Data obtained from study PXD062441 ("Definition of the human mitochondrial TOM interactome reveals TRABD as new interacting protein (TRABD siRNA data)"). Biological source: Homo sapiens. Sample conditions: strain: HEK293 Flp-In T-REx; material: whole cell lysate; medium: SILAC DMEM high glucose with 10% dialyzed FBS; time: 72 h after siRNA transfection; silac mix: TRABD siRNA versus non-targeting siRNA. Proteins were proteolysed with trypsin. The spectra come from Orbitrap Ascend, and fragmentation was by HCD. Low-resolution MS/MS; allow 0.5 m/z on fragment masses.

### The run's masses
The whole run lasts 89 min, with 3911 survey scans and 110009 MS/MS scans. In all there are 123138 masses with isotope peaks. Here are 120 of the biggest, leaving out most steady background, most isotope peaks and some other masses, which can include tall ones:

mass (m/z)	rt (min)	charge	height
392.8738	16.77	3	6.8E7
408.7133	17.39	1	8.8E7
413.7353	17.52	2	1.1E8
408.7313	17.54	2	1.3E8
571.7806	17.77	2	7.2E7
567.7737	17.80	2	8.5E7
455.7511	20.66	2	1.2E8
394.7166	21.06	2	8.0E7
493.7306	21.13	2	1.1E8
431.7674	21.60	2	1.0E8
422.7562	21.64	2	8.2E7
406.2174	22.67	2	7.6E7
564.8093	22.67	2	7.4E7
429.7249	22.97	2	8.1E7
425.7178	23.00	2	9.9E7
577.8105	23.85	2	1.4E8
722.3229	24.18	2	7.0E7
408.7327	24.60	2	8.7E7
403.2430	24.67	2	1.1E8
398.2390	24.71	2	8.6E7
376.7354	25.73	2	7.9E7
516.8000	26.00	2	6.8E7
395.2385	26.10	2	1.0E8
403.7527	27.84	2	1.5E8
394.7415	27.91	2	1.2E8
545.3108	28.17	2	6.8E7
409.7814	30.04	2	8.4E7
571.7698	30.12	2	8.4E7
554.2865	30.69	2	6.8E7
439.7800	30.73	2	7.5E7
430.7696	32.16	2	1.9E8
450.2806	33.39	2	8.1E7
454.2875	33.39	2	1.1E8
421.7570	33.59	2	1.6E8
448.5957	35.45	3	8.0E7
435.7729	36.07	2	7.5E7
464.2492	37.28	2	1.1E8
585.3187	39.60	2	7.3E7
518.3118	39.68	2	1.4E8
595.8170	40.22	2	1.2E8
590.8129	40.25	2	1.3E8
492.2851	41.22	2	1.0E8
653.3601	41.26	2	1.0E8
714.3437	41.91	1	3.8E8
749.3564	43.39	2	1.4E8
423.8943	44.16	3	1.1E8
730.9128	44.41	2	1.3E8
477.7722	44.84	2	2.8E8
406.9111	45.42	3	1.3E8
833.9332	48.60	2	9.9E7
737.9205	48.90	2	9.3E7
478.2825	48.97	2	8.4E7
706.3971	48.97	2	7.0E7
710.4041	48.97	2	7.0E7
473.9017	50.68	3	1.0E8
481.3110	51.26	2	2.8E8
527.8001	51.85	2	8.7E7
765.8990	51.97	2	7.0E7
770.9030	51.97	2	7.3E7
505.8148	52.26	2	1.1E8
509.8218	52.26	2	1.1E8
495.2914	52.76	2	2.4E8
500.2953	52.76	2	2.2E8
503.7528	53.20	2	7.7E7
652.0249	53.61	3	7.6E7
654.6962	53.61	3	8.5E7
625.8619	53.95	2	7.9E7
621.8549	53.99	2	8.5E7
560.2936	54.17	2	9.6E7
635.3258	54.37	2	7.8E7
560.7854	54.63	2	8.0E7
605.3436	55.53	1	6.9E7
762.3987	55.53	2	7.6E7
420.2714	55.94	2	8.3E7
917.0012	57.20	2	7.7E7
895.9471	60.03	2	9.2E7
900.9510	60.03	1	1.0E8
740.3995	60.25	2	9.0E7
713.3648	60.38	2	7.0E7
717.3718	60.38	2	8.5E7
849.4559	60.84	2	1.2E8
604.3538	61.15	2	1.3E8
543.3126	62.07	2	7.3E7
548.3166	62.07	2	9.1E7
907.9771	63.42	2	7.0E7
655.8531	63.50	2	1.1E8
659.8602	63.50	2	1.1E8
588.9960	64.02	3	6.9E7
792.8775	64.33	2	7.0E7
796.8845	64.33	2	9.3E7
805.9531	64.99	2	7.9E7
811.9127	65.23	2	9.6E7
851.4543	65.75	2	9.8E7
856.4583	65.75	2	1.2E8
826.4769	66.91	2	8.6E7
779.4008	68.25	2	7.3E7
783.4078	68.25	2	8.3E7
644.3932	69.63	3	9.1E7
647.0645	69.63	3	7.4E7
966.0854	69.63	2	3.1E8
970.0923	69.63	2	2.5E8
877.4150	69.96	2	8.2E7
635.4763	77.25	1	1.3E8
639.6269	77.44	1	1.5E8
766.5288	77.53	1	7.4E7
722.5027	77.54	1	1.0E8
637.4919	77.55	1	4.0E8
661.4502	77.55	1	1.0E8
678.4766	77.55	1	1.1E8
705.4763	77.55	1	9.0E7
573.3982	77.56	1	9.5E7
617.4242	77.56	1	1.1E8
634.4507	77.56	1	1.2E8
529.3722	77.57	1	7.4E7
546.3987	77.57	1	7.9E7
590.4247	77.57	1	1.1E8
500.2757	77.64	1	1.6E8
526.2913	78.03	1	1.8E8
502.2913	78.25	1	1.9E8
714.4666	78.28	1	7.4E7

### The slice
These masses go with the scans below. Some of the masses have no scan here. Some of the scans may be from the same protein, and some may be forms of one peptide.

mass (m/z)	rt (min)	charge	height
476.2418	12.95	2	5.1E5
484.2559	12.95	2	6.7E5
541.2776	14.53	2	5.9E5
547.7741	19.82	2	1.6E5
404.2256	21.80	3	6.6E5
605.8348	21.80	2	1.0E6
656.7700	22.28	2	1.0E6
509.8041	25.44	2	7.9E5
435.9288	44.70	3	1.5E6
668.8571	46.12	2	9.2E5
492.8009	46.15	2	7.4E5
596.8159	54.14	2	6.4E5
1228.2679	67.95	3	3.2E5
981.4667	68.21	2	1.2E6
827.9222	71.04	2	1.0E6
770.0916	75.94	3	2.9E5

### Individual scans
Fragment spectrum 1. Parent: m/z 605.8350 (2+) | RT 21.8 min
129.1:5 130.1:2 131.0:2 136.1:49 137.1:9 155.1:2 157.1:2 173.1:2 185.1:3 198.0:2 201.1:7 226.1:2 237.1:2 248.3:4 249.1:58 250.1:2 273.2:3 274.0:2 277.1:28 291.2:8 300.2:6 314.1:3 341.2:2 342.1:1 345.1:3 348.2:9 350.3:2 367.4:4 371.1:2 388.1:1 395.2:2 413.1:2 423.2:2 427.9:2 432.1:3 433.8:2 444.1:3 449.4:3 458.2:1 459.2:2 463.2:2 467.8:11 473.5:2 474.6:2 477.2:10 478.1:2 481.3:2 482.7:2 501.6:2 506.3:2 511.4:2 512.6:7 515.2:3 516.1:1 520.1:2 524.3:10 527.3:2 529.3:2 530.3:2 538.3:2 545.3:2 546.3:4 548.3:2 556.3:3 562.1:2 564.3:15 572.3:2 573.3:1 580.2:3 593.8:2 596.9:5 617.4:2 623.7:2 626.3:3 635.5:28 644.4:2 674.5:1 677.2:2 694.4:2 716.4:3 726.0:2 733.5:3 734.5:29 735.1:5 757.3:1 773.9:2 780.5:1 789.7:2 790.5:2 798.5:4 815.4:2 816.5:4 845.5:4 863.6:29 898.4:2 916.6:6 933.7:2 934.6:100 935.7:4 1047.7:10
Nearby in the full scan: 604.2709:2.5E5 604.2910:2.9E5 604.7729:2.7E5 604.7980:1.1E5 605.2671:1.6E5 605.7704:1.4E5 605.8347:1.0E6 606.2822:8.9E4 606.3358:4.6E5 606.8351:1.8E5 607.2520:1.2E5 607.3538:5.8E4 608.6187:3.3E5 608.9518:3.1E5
Candidate: YLAEVASGEK[Label:13C(6)15N(2)]K[Label:13C(6)15N(2)]
Match confidence: 0.99
Lower-ranked matches: none close
Protein: 14-3-3 protein eta (YWHAH, Q04917)
Peaks accounted for: y1 155.1, a2 249.1, y2-H2O 273.2, b2 277.1, y2 291.2, b3 348.2, a4 449.4, y9^2+ 467.8, b4 or y4 477.2, y10^2+ 524.3, y5-H2O 546.3, y5 564.3, y6 635.5, y7 or b7 734.5, y8-H2O 845.5, y8 863.6, y9-H2O 916.6, y9 934.6, y9 isotope 935.7, y10 1047.7

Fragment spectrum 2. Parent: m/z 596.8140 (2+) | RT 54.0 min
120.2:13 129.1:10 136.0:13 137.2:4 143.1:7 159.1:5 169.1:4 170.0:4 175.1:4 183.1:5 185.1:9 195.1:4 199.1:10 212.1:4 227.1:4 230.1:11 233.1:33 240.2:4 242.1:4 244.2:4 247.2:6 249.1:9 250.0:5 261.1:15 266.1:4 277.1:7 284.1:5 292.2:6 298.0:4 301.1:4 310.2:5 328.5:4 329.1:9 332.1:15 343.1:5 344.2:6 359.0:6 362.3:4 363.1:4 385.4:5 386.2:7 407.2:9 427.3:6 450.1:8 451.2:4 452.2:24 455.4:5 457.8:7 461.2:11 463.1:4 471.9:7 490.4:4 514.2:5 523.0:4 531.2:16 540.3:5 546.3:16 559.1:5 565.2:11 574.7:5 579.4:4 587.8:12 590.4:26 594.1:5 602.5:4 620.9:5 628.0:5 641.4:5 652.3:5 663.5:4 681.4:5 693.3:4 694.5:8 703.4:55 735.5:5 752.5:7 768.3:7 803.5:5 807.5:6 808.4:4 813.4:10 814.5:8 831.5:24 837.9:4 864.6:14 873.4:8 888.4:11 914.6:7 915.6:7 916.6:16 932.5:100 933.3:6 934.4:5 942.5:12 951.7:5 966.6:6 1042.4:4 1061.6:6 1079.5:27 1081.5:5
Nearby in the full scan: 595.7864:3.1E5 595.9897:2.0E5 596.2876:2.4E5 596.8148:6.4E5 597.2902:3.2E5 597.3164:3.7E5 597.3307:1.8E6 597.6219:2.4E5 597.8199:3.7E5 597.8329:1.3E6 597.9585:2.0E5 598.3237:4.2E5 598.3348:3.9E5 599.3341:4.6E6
Candidate: IFTQLEEFR[Label:13C(6)15N(4)]
Match confidence: 0.99
Lower-ranked matches: none close
Protein: RNA helicase aquarius (AQR, O60306)
Peaks accounted for: imm. F 120.2, y1 185.1, a2 233.1, b2 261.1, y2 332.1, b3-H2O 344.2, b3 362.3, y6-H2O^2+ 407.2, y3 461.2, b4 490.4, y8-H2O^2+ 531.2, precursor-H2O^2+ 587.8, y4 590.4, y5 703.4, y6-H2O 813.4, y6 831.5, y7-H2O 914.6, y7 932.5, y7 isotope 933.3, y8-H2O 1061.6, y8 1079.5

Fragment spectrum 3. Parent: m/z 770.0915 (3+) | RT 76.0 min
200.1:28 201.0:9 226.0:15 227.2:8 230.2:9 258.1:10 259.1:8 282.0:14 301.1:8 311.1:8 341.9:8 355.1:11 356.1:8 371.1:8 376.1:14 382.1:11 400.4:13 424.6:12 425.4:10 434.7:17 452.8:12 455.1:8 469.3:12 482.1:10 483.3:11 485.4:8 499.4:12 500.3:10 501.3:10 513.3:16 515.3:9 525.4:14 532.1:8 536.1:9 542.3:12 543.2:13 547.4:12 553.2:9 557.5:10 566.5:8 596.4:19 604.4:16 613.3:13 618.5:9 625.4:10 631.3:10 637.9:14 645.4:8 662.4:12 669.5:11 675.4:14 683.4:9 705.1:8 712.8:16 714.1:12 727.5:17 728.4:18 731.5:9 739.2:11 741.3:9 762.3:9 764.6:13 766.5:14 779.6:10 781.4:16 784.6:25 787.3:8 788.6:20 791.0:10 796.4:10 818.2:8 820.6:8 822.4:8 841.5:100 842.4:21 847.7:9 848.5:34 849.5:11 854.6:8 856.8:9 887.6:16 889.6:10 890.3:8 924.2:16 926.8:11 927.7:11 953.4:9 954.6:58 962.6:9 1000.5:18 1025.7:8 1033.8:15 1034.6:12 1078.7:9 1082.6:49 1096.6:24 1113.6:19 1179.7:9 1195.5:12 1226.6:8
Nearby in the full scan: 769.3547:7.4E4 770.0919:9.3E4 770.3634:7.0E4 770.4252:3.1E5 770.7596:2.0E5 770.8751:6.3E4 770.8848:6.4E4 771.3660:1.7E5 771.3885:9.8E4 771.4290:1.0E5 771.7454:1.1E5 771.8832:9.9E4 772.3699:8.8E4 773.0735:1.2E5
Candidate: QANWLSVSNIIQLGGTIIGSAR[Label:13C(6)15N(4)]
Match confidence: 0.99
Lower-ranked matches: none close
Protein: ATP-dependent 6-phosphofructokinase, liver type (PFKL, P17858)
Peaks accounted for: b2 200.1, b4-NH3 483.3, y5 513.3, b5 613.3, y7 727.5, y8 784.6, y9 841.5, y9 isotope 842.4, y17^2+ 848.5, y10 954.6, b9 1000.5, y11 1082.6, b10 1113.6, b11 1226.6

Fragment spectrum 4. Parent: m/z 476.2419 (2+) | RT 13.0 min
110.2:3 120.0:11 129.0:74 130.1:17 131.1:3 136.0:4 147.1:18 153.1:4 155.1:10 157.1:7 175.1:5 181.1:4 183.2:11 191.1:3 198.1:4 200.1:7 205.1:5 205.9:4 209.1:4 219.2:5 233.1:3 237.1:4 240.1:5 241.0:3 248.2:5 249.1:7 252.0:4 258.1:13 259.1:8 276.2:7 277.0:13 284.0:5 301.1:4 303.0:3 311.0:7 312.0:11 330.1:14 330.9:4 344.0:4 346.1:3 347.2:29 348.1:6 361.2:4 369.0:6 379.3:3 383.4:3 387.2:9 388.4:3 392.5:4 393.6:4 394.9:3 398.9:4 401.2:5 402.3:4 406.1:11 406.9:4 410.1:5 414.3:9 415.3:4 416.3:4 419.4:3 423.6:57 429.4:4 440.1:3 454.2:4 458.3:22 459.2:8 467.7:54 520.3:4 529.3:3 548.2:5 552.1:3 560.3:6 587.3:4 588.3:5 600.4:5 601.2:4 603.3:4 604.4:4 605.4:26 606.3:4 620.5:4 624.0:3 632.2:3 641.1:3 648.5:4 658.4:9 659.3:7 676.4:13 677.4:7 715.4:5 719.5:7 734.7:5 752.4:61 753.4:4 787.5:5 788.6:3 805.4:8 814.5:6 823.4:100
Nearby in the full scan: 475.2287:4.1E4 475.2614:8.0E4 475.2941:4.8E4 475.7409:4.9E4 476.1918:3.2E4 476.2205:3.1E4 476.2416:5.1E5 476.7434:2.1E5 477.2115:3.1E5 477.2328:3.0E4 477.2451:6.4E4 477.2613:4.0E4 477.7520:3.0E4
Candidate: KAFEEAEK
Match confidence: 0.98
Lower-ranked matches: none close
Protein: Transitional endoplasmic reticulum ATPase (VCP, P55072)
Peaks accounted for: imm. F 120.0, y1-H2O 129.0, y1 147.1, b2-NH3 183.2, b2 200.1, y2 276.2, y3 or b3 347.2, b4-H2O or y4-H2O 458.3, precursor-H2O^2+ 467.7, y5 or b5 605.4, b6-H2O 658.4, b6 676.4, b6 isotope 677.4, y6 752.4, y6 isotope 753.4, y7 823.4

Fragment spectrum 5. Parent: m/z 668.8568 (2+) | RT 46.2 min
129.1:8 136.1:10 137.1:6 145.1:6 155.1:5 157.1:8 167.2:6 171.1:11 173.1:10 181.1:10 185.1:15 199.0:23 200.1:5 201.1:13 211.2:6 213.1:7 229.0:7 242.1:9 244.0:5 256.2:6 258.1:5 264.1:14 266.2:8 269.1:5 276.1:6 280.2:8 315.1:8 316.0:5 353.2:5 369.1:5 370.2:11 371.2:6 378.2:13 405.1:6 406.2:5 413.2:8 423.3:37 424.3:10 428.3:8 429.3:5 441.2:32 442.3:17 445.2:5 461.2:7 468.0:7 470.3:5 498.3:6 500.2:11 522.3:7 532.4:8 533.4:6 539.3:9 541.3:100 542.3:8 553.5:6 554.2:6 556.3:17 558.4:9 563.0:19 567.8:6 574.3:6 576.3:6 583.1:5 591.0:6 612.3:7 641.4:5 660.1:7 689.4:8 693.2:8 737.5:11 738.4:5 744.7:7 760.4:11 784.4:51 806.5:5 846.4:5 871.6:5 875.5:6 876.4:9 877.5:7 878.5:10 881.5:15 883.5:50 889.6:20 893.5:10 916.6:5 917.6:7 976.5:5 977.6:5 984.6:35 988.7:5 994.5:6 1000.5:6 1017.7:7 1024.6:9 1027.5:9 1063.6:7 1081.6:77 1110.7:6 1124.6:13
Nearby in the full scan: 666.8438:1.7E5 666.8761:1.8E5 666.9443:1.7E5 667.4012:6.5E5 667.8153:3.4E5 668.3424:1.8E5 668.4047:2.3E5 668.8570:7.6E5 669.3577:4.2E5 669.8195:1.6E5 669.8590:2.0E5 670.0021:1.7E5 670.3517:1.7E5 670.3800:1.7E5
Candidate: VGVPTVDLDAQGR[Label:13C(6)15N(4)]
Match confidence: 0.99
Lower-ranked matches: none close
Protein: RNA helicase aquarius (AQR, O60306)
Peaks accounted for: a2 129.1, b2 157.1, y1-H2O 167.2, y1 185.1, y2 242.1, b3 256.2, y3 370.2, y4-H2O 423.3, y4 441.2, y5-NH3 539.3, y10^2+ 541.3, b6 553.5, y5 556.3, y7 784.4, b9-H2O 878.5, y8 883.5, y9 984.6, y10-H2O 1063.6, y10 1081.6, a12 1124.6

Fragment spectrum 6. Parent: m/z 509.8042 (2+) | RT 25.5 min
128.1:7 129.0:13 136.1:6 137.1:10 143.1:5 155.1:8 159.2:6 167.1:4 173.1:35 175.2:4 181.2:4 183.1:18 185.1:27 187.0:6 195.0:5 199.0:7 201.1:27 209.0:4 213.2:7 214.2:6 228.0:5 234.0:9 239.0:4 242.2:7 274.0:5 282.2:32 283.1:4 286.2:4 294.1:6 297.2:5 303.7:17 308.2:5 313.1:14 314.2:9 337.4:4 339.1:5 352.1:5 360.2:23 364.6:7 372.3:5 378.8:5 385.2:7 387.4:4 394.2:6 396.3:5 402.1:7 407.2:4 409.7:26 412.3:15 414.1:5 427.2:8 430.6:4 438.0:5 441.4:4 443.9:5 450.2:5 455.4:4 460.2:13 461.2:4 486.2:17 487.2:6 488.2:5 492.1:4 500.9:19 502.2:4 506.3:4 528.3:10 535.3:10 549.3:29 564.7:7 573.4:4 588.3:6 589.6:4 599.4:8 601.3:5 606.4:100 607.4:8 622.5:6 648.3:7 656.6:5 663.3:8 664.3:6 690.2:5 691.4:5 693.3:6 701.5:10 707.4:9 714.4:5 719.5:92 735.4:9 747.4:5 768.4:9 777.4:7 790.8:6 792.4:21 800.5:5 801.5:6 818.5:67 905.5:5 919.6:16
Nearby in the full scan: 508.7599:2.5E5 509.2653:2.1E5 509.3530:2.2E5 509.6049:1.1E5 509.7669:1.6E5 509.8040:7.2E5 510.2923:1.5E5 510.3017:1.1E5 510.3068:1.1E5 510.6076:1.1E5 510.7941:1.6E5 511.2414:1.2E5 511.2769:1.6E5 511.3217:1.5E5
Candidate: VTVLGHVQR[Label:13C(6)15N(4)]
Match confidence: 0.99
Lower-ranked matches: none close
Protein: ATP-dependent 6-phosphofructokinase, liver type (PFKL, P17858) (or a close relative)
Peaks accounted for: a2 173.1, b2-H2O 183.1, y1 185.1, b2 201.1, b3-H2O 282.2, y5^2+ 303.7, y2 313.1, y6^2+ 360.2, y3 412.3, precursor-H2O^2+ 500.9, y4 549.3, y5 606.4, y6 719.5, y7-NH3 801.5, y7 818.5, y8 919.6

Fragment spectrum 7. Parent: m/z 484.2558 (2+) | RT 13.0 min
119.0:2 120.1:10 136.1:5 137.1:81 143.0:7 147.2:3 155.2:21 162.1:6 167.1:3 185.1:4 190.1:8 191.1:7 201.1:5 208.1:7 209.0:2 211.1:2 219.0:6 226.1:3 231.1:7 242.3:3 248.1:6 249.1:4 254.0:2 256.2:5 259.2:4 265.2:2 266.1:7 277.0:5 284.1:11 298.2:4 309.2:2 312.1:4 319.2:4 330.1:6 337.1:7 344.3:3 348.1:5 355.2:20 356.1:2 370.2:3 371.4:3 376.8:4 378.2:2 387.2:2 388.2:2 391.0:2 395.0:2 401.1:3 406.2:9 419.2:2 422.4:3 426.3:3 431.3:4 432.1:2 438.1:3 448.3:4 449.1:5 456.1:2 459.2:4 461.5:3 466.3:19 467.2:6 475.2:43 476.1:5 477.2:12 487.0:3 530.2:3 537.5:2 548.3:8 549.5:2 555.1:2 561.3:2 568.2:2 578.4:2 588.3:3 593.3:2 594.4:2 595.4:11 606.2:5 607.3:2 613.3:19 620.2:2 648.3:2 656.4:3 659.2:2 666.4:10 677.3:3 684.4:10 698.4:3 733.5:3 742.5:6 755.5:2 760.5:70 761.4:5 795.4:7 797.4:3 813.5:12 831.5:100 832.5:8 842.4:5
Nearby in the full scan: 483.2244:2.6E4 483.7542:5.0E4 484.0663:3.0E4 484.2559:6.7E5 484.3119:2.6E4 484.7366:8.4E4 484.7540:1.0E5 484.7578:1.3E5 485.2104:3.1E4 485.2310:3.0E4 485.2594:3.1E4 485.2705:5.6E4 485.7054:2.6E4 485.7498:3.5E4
Candidate: K[Label:13C(6)15N(2)]AFEEAEK[Label:13C(6)15N(2)]
Match confidence: 0.99
Lower-ranked matches: none close
Protein: Transitional endoplasmic reticulum ATPase (VCP, P55072)
Peaks accounted for: imm. F 120.1, y1-H2O 137.1, y1 155.2, b2-H2O 190.1, b2 208.1, y2-H2O 266.1, y2 284.1, y3 or b3 355.2, b4-H2O or y4-H2O 466.3, precursor-H2O^2+ 475.2, b5-H2O or y5-H2O 595.4, y5 or b5 613.3, b6-H2O 666.4, b6 684.4, y6 760.5, y6 isotope 761.4, b7 813.5, y7 831.5, y7 isotope 832.5

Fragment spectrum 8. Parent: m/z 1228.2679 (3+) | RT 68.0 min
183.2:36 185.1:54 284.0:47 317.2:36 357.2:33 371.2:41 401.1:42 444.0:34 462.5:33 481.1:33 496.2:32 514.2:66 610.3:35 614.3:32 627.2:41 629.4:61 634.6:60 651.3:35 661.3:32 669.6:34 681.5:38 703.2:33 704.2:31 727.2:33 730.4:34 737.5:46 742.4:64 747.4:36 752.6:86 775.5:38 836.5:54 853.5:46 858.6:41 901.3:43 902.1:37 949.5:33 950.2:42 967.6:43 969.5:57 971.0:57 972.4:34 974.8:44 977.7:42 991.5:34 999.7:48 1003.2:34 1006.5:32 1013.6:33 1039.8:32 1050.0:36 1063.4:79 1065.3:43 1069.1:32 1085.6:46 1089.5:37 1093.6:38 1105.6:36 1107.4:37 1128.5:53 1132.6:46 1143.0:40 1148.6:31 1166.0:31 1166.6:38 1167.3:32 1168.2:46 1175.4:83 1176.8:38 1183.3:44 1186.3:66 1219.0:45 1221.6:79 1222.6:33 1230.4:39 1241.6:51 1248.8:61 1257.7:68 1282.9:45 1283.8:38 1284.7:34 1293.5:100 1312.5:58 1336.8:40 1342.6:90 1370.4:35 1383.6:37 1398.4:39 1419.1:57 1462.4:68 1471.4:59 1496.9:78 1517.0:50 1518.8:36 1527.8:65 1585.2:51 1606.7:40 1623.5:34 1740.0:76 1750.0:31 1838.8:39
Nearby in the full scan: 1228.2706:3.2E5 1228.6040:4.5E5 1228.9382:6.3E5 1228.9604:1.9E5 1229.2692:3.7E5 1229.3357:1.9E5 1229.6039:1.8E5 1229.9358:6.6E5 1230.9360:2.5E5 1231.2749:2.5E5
Candidate: LADDVDLEQVANETHGHVGADLAALC[Carbamidomethyl]SEAALQAIR[Label:13C(6)15N(4)]
Match confidence: 0.99
Lower-ranked matches: none close
Protein: Transitional endoplasmic reticulum ATPase (VCP, P55072)
Peaks accounted for: y1 or b2 185.1, b5 514.2, y5 610.3, b6 629.4, y6 681.5, b7 742.4, y7 752.6, y21^2+ 1085.6, y10 1128.5, b23^2+ 1186.3, b24^2+ 1221.6, y11 1241.6, y24^2+ 1257.7, y25^2+ 1293.5, y12 1312.5, y26^2+ 1342.6, y13 1383.6, y28^2+ 1471.4, y14 1496.9, y29^2+ 1527.8, y17 1740.0, y33^2+ or b34^2+ 1750.0, y18 1838.8

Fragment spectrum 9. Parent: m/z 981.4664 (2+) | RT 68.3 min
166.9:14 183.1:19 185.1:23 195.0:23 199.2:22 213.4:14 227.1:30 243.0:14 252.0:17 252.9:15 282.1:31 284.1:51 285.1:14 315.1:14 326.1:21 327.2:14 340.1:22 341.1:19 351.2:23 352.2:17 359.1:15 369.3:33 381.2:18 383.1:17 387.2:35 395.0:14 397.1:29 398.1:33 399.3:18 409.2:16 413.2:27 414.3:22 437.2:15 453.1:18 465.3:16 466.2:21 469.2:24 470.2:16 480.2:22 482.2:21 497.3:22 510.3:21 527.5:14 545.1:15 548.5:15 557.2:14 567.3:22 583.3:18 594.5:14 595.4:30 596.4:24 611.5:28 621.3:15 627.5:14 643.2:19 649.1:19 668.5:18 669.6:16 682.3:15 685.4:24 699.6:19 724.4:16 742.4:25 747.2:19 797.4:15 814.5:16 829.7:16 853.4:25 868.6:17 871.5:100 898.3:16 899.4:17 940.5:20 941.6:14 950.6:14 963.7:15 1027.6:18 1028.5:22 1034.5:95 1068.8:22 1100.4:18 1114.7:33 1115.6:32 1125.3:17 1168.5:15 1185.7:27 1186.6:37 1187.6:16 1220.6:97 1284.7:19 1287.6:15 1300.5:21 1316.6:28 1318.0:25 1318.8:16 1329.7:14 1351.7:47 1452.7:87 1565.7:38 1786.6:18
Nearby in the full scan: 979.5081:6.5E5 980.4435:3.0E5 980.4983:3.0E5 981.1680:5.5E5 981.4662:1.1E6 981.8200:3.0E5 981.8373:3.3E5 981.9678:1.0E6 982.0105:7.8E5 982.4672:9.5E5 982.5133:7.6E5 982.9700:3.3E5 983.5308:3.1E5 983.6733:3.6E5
Candidate: GPELLTMW[Oxidation]FGESEANVR[Label:13C(6)15N(4)]
Match confidence: 0.98
Lower-ranked matches: none close
Protein: Transitional endoplasmic reticulum ATPase (VCP, P55072)
Peaks accounted for: y1 185.1, b3 or y2 284.1, a4 369.3, y3-NH3 381.2, b4 397.1, y3 398.1, y4 469.2, a5 482.2, b5 510.3, a6 583.3, b6 611.5, y6 685.4, b7-H2O 724.4, b7 742.4, y7-NH3 797.4, y7 814.5, y8-H2O 853.4, y8 871.5, y10 1220.6, y11 1351.7, y12 1452.7, y13 1565.7

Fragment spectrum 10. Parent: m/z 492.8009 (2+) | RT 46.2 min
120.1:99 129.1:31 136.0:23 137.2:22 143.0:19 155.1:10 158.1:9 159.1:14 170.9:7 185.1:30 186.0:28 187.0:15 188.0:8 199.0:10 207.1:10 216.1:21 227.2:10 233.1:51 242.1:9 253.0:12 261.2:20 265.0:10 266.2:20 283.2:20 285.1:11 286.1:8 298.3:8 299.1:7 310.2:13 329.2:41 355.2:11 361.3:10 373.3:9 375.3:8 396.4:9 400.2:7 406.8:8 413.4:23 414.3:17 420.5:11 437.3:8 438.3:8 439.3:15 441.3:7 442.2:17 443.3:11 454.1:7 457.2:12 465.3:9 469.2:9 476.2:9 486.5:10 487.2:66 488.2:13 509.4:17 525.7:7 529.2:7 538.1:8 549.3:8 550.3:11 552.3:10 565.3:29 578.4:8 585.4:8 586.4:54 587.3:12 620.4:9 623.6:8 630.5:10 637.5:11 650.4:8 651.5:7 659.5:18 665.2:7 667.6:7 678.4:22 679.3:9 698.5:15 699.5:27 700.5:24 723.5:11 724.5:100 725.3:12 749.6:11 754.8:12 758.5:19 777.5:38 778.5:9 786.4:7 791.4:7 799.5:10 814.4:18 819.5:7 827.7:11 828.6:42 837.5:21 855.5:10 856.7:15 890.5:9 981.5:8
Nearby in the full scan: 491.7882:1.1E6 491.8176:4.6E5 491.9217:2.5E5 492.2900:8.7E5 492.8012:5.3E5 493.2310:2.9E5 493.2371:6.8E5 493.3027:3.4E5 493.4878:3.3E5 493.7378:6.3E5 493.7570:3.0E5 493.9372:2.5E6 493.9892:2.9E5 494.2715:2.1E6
Candidate: FLSQLIQK[Label:13C(6)15N(2)]
Match confidence: 0.99
Lower-ranked matches: none close
Protein: RNA helicase aquarius (AQR, O60306)
Peaks accounted for: y1 155.1, a2 233.1, b2 261.2, y2-NH3 266.2, y2 283.2, y3 396.4, b4 476.2, y4 509.4, y5 637.5, y6 724.5, y6 isotope 725.3, y7-H2O 819.5, y7 837.5

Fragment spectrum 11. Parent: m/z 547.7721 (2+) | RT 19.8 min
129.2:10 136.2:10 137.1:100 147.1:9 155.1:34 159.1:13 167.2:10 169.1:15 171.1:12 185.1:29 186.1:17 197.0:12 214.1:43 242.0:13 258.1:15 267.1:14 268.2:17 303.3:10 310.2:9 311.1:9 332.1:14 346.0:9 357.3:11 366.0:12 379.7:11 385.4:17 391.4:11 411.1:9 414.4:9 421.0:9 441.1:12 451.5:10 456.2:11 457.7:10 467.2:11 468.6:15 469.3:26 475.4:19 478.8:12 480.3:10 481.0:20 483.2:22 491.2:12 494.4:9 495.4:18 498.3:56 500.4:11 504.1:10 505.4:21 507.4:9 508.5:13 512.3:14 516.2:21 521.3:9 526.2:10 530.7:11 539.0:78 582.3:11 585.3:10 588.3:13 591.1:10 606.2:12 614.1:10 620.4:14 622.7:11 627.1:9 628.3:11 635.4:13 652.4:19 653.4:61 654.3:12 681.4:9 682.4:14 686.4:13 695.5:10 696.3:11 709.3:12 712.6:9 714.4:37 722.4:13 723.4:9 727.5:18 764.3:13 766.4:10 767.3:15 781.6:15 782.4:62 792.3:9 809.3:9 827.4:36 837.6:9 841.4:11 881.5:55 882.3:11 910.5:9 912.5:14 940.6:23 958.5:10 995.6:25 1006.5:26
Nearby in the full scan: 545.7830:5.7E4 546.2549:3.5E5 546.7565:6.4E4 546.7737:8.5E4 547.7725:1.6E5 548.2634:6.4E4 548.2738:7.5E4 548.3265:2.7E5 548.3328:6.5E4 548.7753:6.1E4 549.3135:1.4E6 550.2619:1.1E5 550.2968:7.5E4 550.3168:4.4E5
Candidate: VNVEHMTEK[Label:13C(6)15N(2)]
Match confidence: 0.99
Lower-ranked matches: none close
Protein: ATP-dependent 6-phosphofructokinase, liver type (PFKL, P17858)
Peaks accounted for: y1-H2O 137.1, y1 155.1, b2 214.1, y3 385.4, y8^2+ 498.3, y4 516.2, precursor-H2O^2+ 539.0, y5 653.4, y5 isotope 654.3, y6 782.4, y7 881.5, y7 isotope 882.3, b8 940.6, y8 995.6

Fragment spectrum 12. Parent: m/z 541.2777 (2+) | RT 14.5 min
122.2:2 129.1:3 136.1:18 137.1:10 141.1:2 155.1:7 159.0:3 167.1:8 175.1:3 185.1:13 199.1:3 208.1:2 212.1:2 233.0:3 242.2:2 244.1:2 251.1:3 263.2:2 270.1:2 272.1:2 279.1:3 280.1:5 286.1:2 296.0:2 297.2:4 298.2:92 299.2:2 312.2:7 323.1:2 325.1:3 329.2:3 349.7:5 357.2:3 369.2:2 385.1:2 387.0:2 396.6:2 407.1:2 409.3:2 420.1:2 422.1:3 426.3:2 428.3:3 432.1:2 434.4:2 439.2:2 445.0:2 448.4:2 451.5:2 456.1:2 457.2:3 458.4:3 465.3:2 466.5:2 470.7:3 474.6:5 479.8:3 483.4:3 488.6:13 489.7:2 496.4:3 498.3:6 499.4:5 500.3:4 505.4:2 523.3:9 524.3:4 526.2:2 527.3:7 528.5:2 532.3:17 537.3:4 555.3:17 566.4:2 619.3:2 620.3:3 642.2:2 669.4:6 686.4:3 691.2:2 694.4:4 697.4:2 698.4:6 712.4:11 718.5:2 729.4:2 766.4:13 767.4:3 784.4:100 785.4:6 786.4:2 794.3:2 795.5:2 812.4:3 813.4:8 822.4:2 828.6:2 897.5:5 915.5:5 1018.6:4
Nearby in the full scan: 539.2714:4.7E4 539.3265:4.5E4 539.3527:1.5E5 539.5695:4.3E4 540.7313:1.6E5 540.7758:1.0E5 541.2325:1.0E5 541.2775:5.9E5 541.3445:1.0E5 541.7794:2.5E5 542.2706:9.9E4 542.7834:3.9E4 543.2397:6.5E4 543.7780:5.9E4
Candidate: R[Label:13C(6)15N(4)]SVSDNDIR[Label:13C(6)15N(4)]
Match confidence: 0.99
Lower-ranked matches: none close
Protein: Transitional endoplasmic reticulum ATPase (VCP, P55072)
Peaks accounted for: y1-H2O 167.1, y1 185.1, y2 298.2, precursor-H2O^2+ 532.3, b5-H2O 537.3, b5 555.3, b6 669.4, y6-NH3 712.4, y6 729.4, b7-H2O 766.4, b7 784.4, b7 isotope 785.4, y8 915.5

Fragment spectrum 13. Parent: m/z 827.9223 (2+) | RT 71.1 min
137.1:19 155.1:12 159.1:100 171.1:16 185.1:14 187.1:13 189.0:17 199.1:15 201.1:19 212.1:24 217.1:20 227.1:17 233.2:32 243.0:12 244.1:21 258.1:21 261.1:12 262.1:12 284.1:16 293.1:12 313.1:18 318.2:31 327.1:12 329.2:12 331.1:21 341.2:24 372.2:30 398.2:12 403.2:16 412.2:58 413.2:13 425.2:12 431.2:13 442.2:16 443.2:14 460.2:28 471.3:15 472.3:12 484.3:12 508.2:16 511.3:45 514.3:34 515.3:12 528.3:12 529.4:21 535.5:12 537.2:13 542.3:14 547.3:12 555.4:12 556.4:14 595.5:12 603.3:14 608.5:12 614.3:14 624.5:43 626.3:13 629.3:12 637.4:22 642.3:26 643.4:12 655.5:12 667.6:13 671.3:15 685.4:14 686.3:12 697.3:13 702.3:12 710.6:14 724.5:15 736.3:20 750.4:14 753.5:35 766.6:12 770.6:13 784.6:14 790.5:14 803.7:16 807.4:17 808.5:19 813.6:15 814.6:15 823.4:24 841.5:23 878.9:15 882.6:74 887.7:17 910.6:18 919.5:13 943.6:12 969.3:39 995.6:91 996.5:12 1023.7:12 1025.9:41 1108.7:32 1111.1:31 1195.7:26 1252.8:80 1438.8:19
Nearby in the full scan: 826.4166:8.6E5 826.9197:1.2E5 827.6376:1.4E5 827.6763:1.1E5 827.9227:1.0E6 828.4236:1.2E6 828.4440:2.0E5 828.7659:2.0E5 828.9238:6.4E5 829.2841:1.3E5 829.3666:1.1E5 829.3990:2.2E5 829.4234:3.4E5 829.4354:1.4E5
Candidate: SEWGSLLEELVAEGK[Label:13C(6)15N(2)]
Match confidence: 0.99
Lower-ranked matches: none close
Protein: ATP-dependent 6-phosphofructokinase, liver type (PFKL, P17858)
Peaks accounted for: y1 155.1, imm. W 159.1, a2 189.0, b2-H2O 199.1, y2 212.1, b2 217.1, y3 341.2, b3 403.2, y4 412.2, y4 isotope 413.2, b4-H2O 442.2, b4 460.2, y5 511.3, b5 547.3, y6 624.5, b6-H2O 642.3, b6-H2O isotope 643.4, y7 753.5, y14^2+ 784.6, y8 882.6, y9 995.6, y9 isotope 996.5, y10 1108.7, y11 1195.7, y12 1252.8, y13 1438.8

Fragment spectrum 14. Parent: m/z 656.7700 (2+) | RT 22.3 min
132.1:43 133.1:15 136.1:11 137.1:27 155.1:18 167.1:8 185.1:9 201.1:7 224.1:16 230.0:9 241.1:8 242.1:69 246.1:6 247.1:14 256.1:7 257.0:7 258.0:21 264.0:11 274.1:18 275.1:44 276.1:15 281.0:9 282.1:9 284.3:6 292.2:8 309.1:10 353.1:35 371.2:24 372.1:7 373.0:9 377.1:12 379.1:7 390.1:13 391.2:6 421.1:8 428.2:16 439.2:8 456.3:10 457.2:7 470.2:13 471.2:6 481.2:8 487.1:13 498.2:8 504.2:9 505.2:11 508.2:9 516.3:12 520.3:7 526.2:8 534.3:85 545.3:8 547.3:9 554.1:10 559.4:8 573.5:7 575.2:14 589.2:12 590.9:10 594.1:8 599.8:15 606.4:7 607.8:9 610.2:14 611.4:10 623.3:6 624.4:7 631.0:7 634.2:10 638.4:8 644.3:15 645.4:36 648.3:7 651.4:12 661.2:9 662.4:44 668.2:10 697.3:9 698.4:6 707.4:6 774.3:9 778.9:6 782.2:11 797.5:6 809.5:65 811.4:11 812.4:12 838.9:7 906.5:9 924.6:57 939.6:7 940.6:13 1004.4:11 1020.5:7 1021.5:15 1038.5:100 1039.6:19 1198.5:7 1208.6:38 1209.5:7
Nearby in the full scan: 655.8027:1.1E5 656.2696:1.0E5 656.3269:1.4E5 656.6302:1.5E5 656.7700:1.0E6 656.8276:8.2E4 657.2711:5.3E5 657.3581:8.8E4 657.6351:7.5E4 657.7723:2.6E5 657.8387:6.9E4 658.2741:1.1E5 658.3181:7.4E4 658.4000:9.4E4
Candidate: NC[Carbamidomethyl]NDFQYESK[Label:13C(6)15N(2)]
Match confidence: 0.99
Lower-ranked matches: none close
Protein: 14-3-3 protein eta (YWHAH, Q04917)
Peaks accounted for: imm. Y 136.1, y1-H2O 137.1, y1 155.1, y2 242.1, a2 247.1, b2-NH3 258.0, b2 275.1, b3-H2O 371.2, b4-NH3 487.1, b4 504.2, y4-H2O 516.3, y4 534.3, y9^2+ 599.8, a5 623.3, b5-NH3 634.2, y5-H2O 644.3, y5-NH3 645.4, b5 651.4, y5 662.4, y6 809.5, y7-H2O 906.5, y7 924.6, y8-H2O 1020.5, y8-NH3 1021.5, y8 1038.5, y8 isotope 1039.6, y9 1198.5

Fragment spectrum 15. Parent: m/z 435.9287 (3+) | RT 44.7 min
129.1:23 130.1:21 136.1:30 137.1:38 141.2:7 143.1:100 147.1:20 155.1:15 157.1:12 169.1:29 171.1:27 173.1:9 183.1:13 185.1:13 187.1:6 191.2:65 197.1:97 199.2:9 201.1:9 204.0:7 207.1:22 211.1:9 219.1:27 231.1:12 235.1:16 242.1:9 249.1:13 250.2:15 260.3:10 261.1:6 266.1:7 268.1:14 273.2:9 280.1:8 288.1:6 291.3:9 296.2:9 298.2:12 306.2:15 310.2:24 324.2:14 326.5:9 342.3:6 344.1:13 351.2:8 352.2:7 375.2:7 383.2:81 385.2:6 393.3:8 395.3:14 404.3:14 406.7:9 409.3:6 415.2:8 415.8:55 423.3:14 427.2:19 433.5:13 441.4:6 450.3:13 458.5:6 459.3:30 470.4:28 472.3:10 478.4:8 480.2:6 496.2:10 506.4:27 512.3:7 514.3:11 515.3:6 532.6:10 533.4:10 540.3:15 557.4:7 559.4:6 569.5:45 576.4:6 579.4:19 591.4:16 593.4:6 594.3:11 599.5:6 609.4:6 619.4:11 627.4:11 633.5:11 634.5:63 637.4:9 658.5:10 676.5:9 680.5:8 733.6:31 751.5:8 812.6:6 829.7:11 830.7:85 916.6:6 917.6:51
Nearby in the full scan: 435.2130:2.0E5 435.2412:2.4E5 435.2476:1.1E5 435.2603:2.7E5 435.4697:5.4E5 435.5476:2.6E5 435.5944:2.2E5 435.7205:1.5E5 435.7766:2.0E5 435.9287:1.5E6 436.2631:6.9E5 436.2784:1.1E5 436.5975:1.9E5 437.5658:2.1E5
Candidate: AVAFSPVTELK[Label:13C(6)15N(2)]K[Label:13C(6)15N(2)]
Match confidence: 0.99
Lower-ranked matches: none close
Protein: ATP-dependent 6-phosphofructokinase, liver type (PFKL, P17858)
Peaks accounted for: y1-H2O 137.1, a2 143.1, y1 155.1, b2 171.1, y2 291.3, y3 404.3, y7^2+ 415.8, y8^2+ 459.3, y4 533.4, y10-H2O^2+ 559.4, b11^2+ 576.4, y5 634.5, y6 733.6, y7-H2O 812.6, y7 830.7, y8 917.6

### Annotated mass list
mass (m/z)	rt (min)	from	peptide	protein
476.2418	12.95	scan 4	KAFEEAEK	VCP
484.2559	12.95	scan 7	K[Label:13C(6)15N(2)]AFEEAEK[Label:13C(6)15N(2)]	VCP
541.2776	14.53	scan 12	R[Label:13C(6)15N(4)]SVSDNDIR[Label:13C(6)15N(4)]	VCP
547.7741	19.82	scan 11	VNVEHMTEK[Label:13C(6)15N(2)]	PFKL
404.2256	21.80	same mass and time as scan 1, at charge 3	YLAEVASGEK[Label:13C(6)15N(2)]K[Label:13C(6)15N(2)]	YWHAH
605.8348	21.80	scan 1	YLAEVASGEK[Label:13C(6)15N(2)]K[Label:13C(6)15N(2)]	YWHAH
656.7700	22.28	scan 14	NC[Carbamidomethyl]NDFQYESK[Label:13C(6)15N(2)]	YWHAH
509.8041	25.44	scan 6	VTVLGHVQR[Label:13C(6)15N(4)]	PFKL (or a close relative)
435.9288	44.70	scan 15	AVAFSPVTELK[Label:13C(6)15N(2)]K[Label:13C(6)15N(2)]	PFKL
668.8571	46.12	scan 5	VGVPTVDLDAQGR[Label:13C(6)15N(4)]	AQR
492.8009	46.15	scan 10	FLSQLIQK[Label:13C(6)15N(2)]	AQR
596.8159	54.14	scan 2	IFTQLEEFR[Label:13C(6)15N(4)]	AQR
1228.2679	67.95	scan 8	LADDVDLEQVANETHGHVGADLAALC[Carbamidomethyl]SEAALQAIR[Label:13C(6)15N(4)]	VCP
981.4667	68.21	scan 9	GPELLTMW[Oxidation]FGESEANVR[Label:13C(6)15N(4)]	VCP
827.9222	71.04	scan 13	SEWGSLLEELVAEGK[Label:13C(6)15N(2)]	PFKL
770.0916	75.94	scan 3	QANWLSVSNIIQLGGTIIGSAR[Label:13C(6)15N(4)]	PFKL

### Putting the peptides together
- Scans 1 and 14: 2 peptides of 14-3-3 protein eta (YWHAH, Q04917). These scans cover residues 111-120 and 133-143 of its 246 residues.
- Scans 2, 5 and 10: 3 peptides of RNA helicase aquarius (AQR, O60306). These scans cover residues 221-228, 1004-1012 and 1126-1138 of its 1485 residues.
- Scans 3, 6, 11, 13 and 15: 5 peptides of ATP-dependent 6-phosphofructokinase, liver type (PFKL, P17858). These scans cover residues 67-88, 130-144, 293-301, 606-614 and 716-727 of its 780 residues. 1 of the peptides could also come from a close relative.
- Scans 4, 7, 8, 9 and 12: 4 peptides of Transitional endoplasmic reticulum ATPase (VCP, P55072). These scans cover residues 288-295, 390-424, 544-560 and 745-753 of its 806 residues.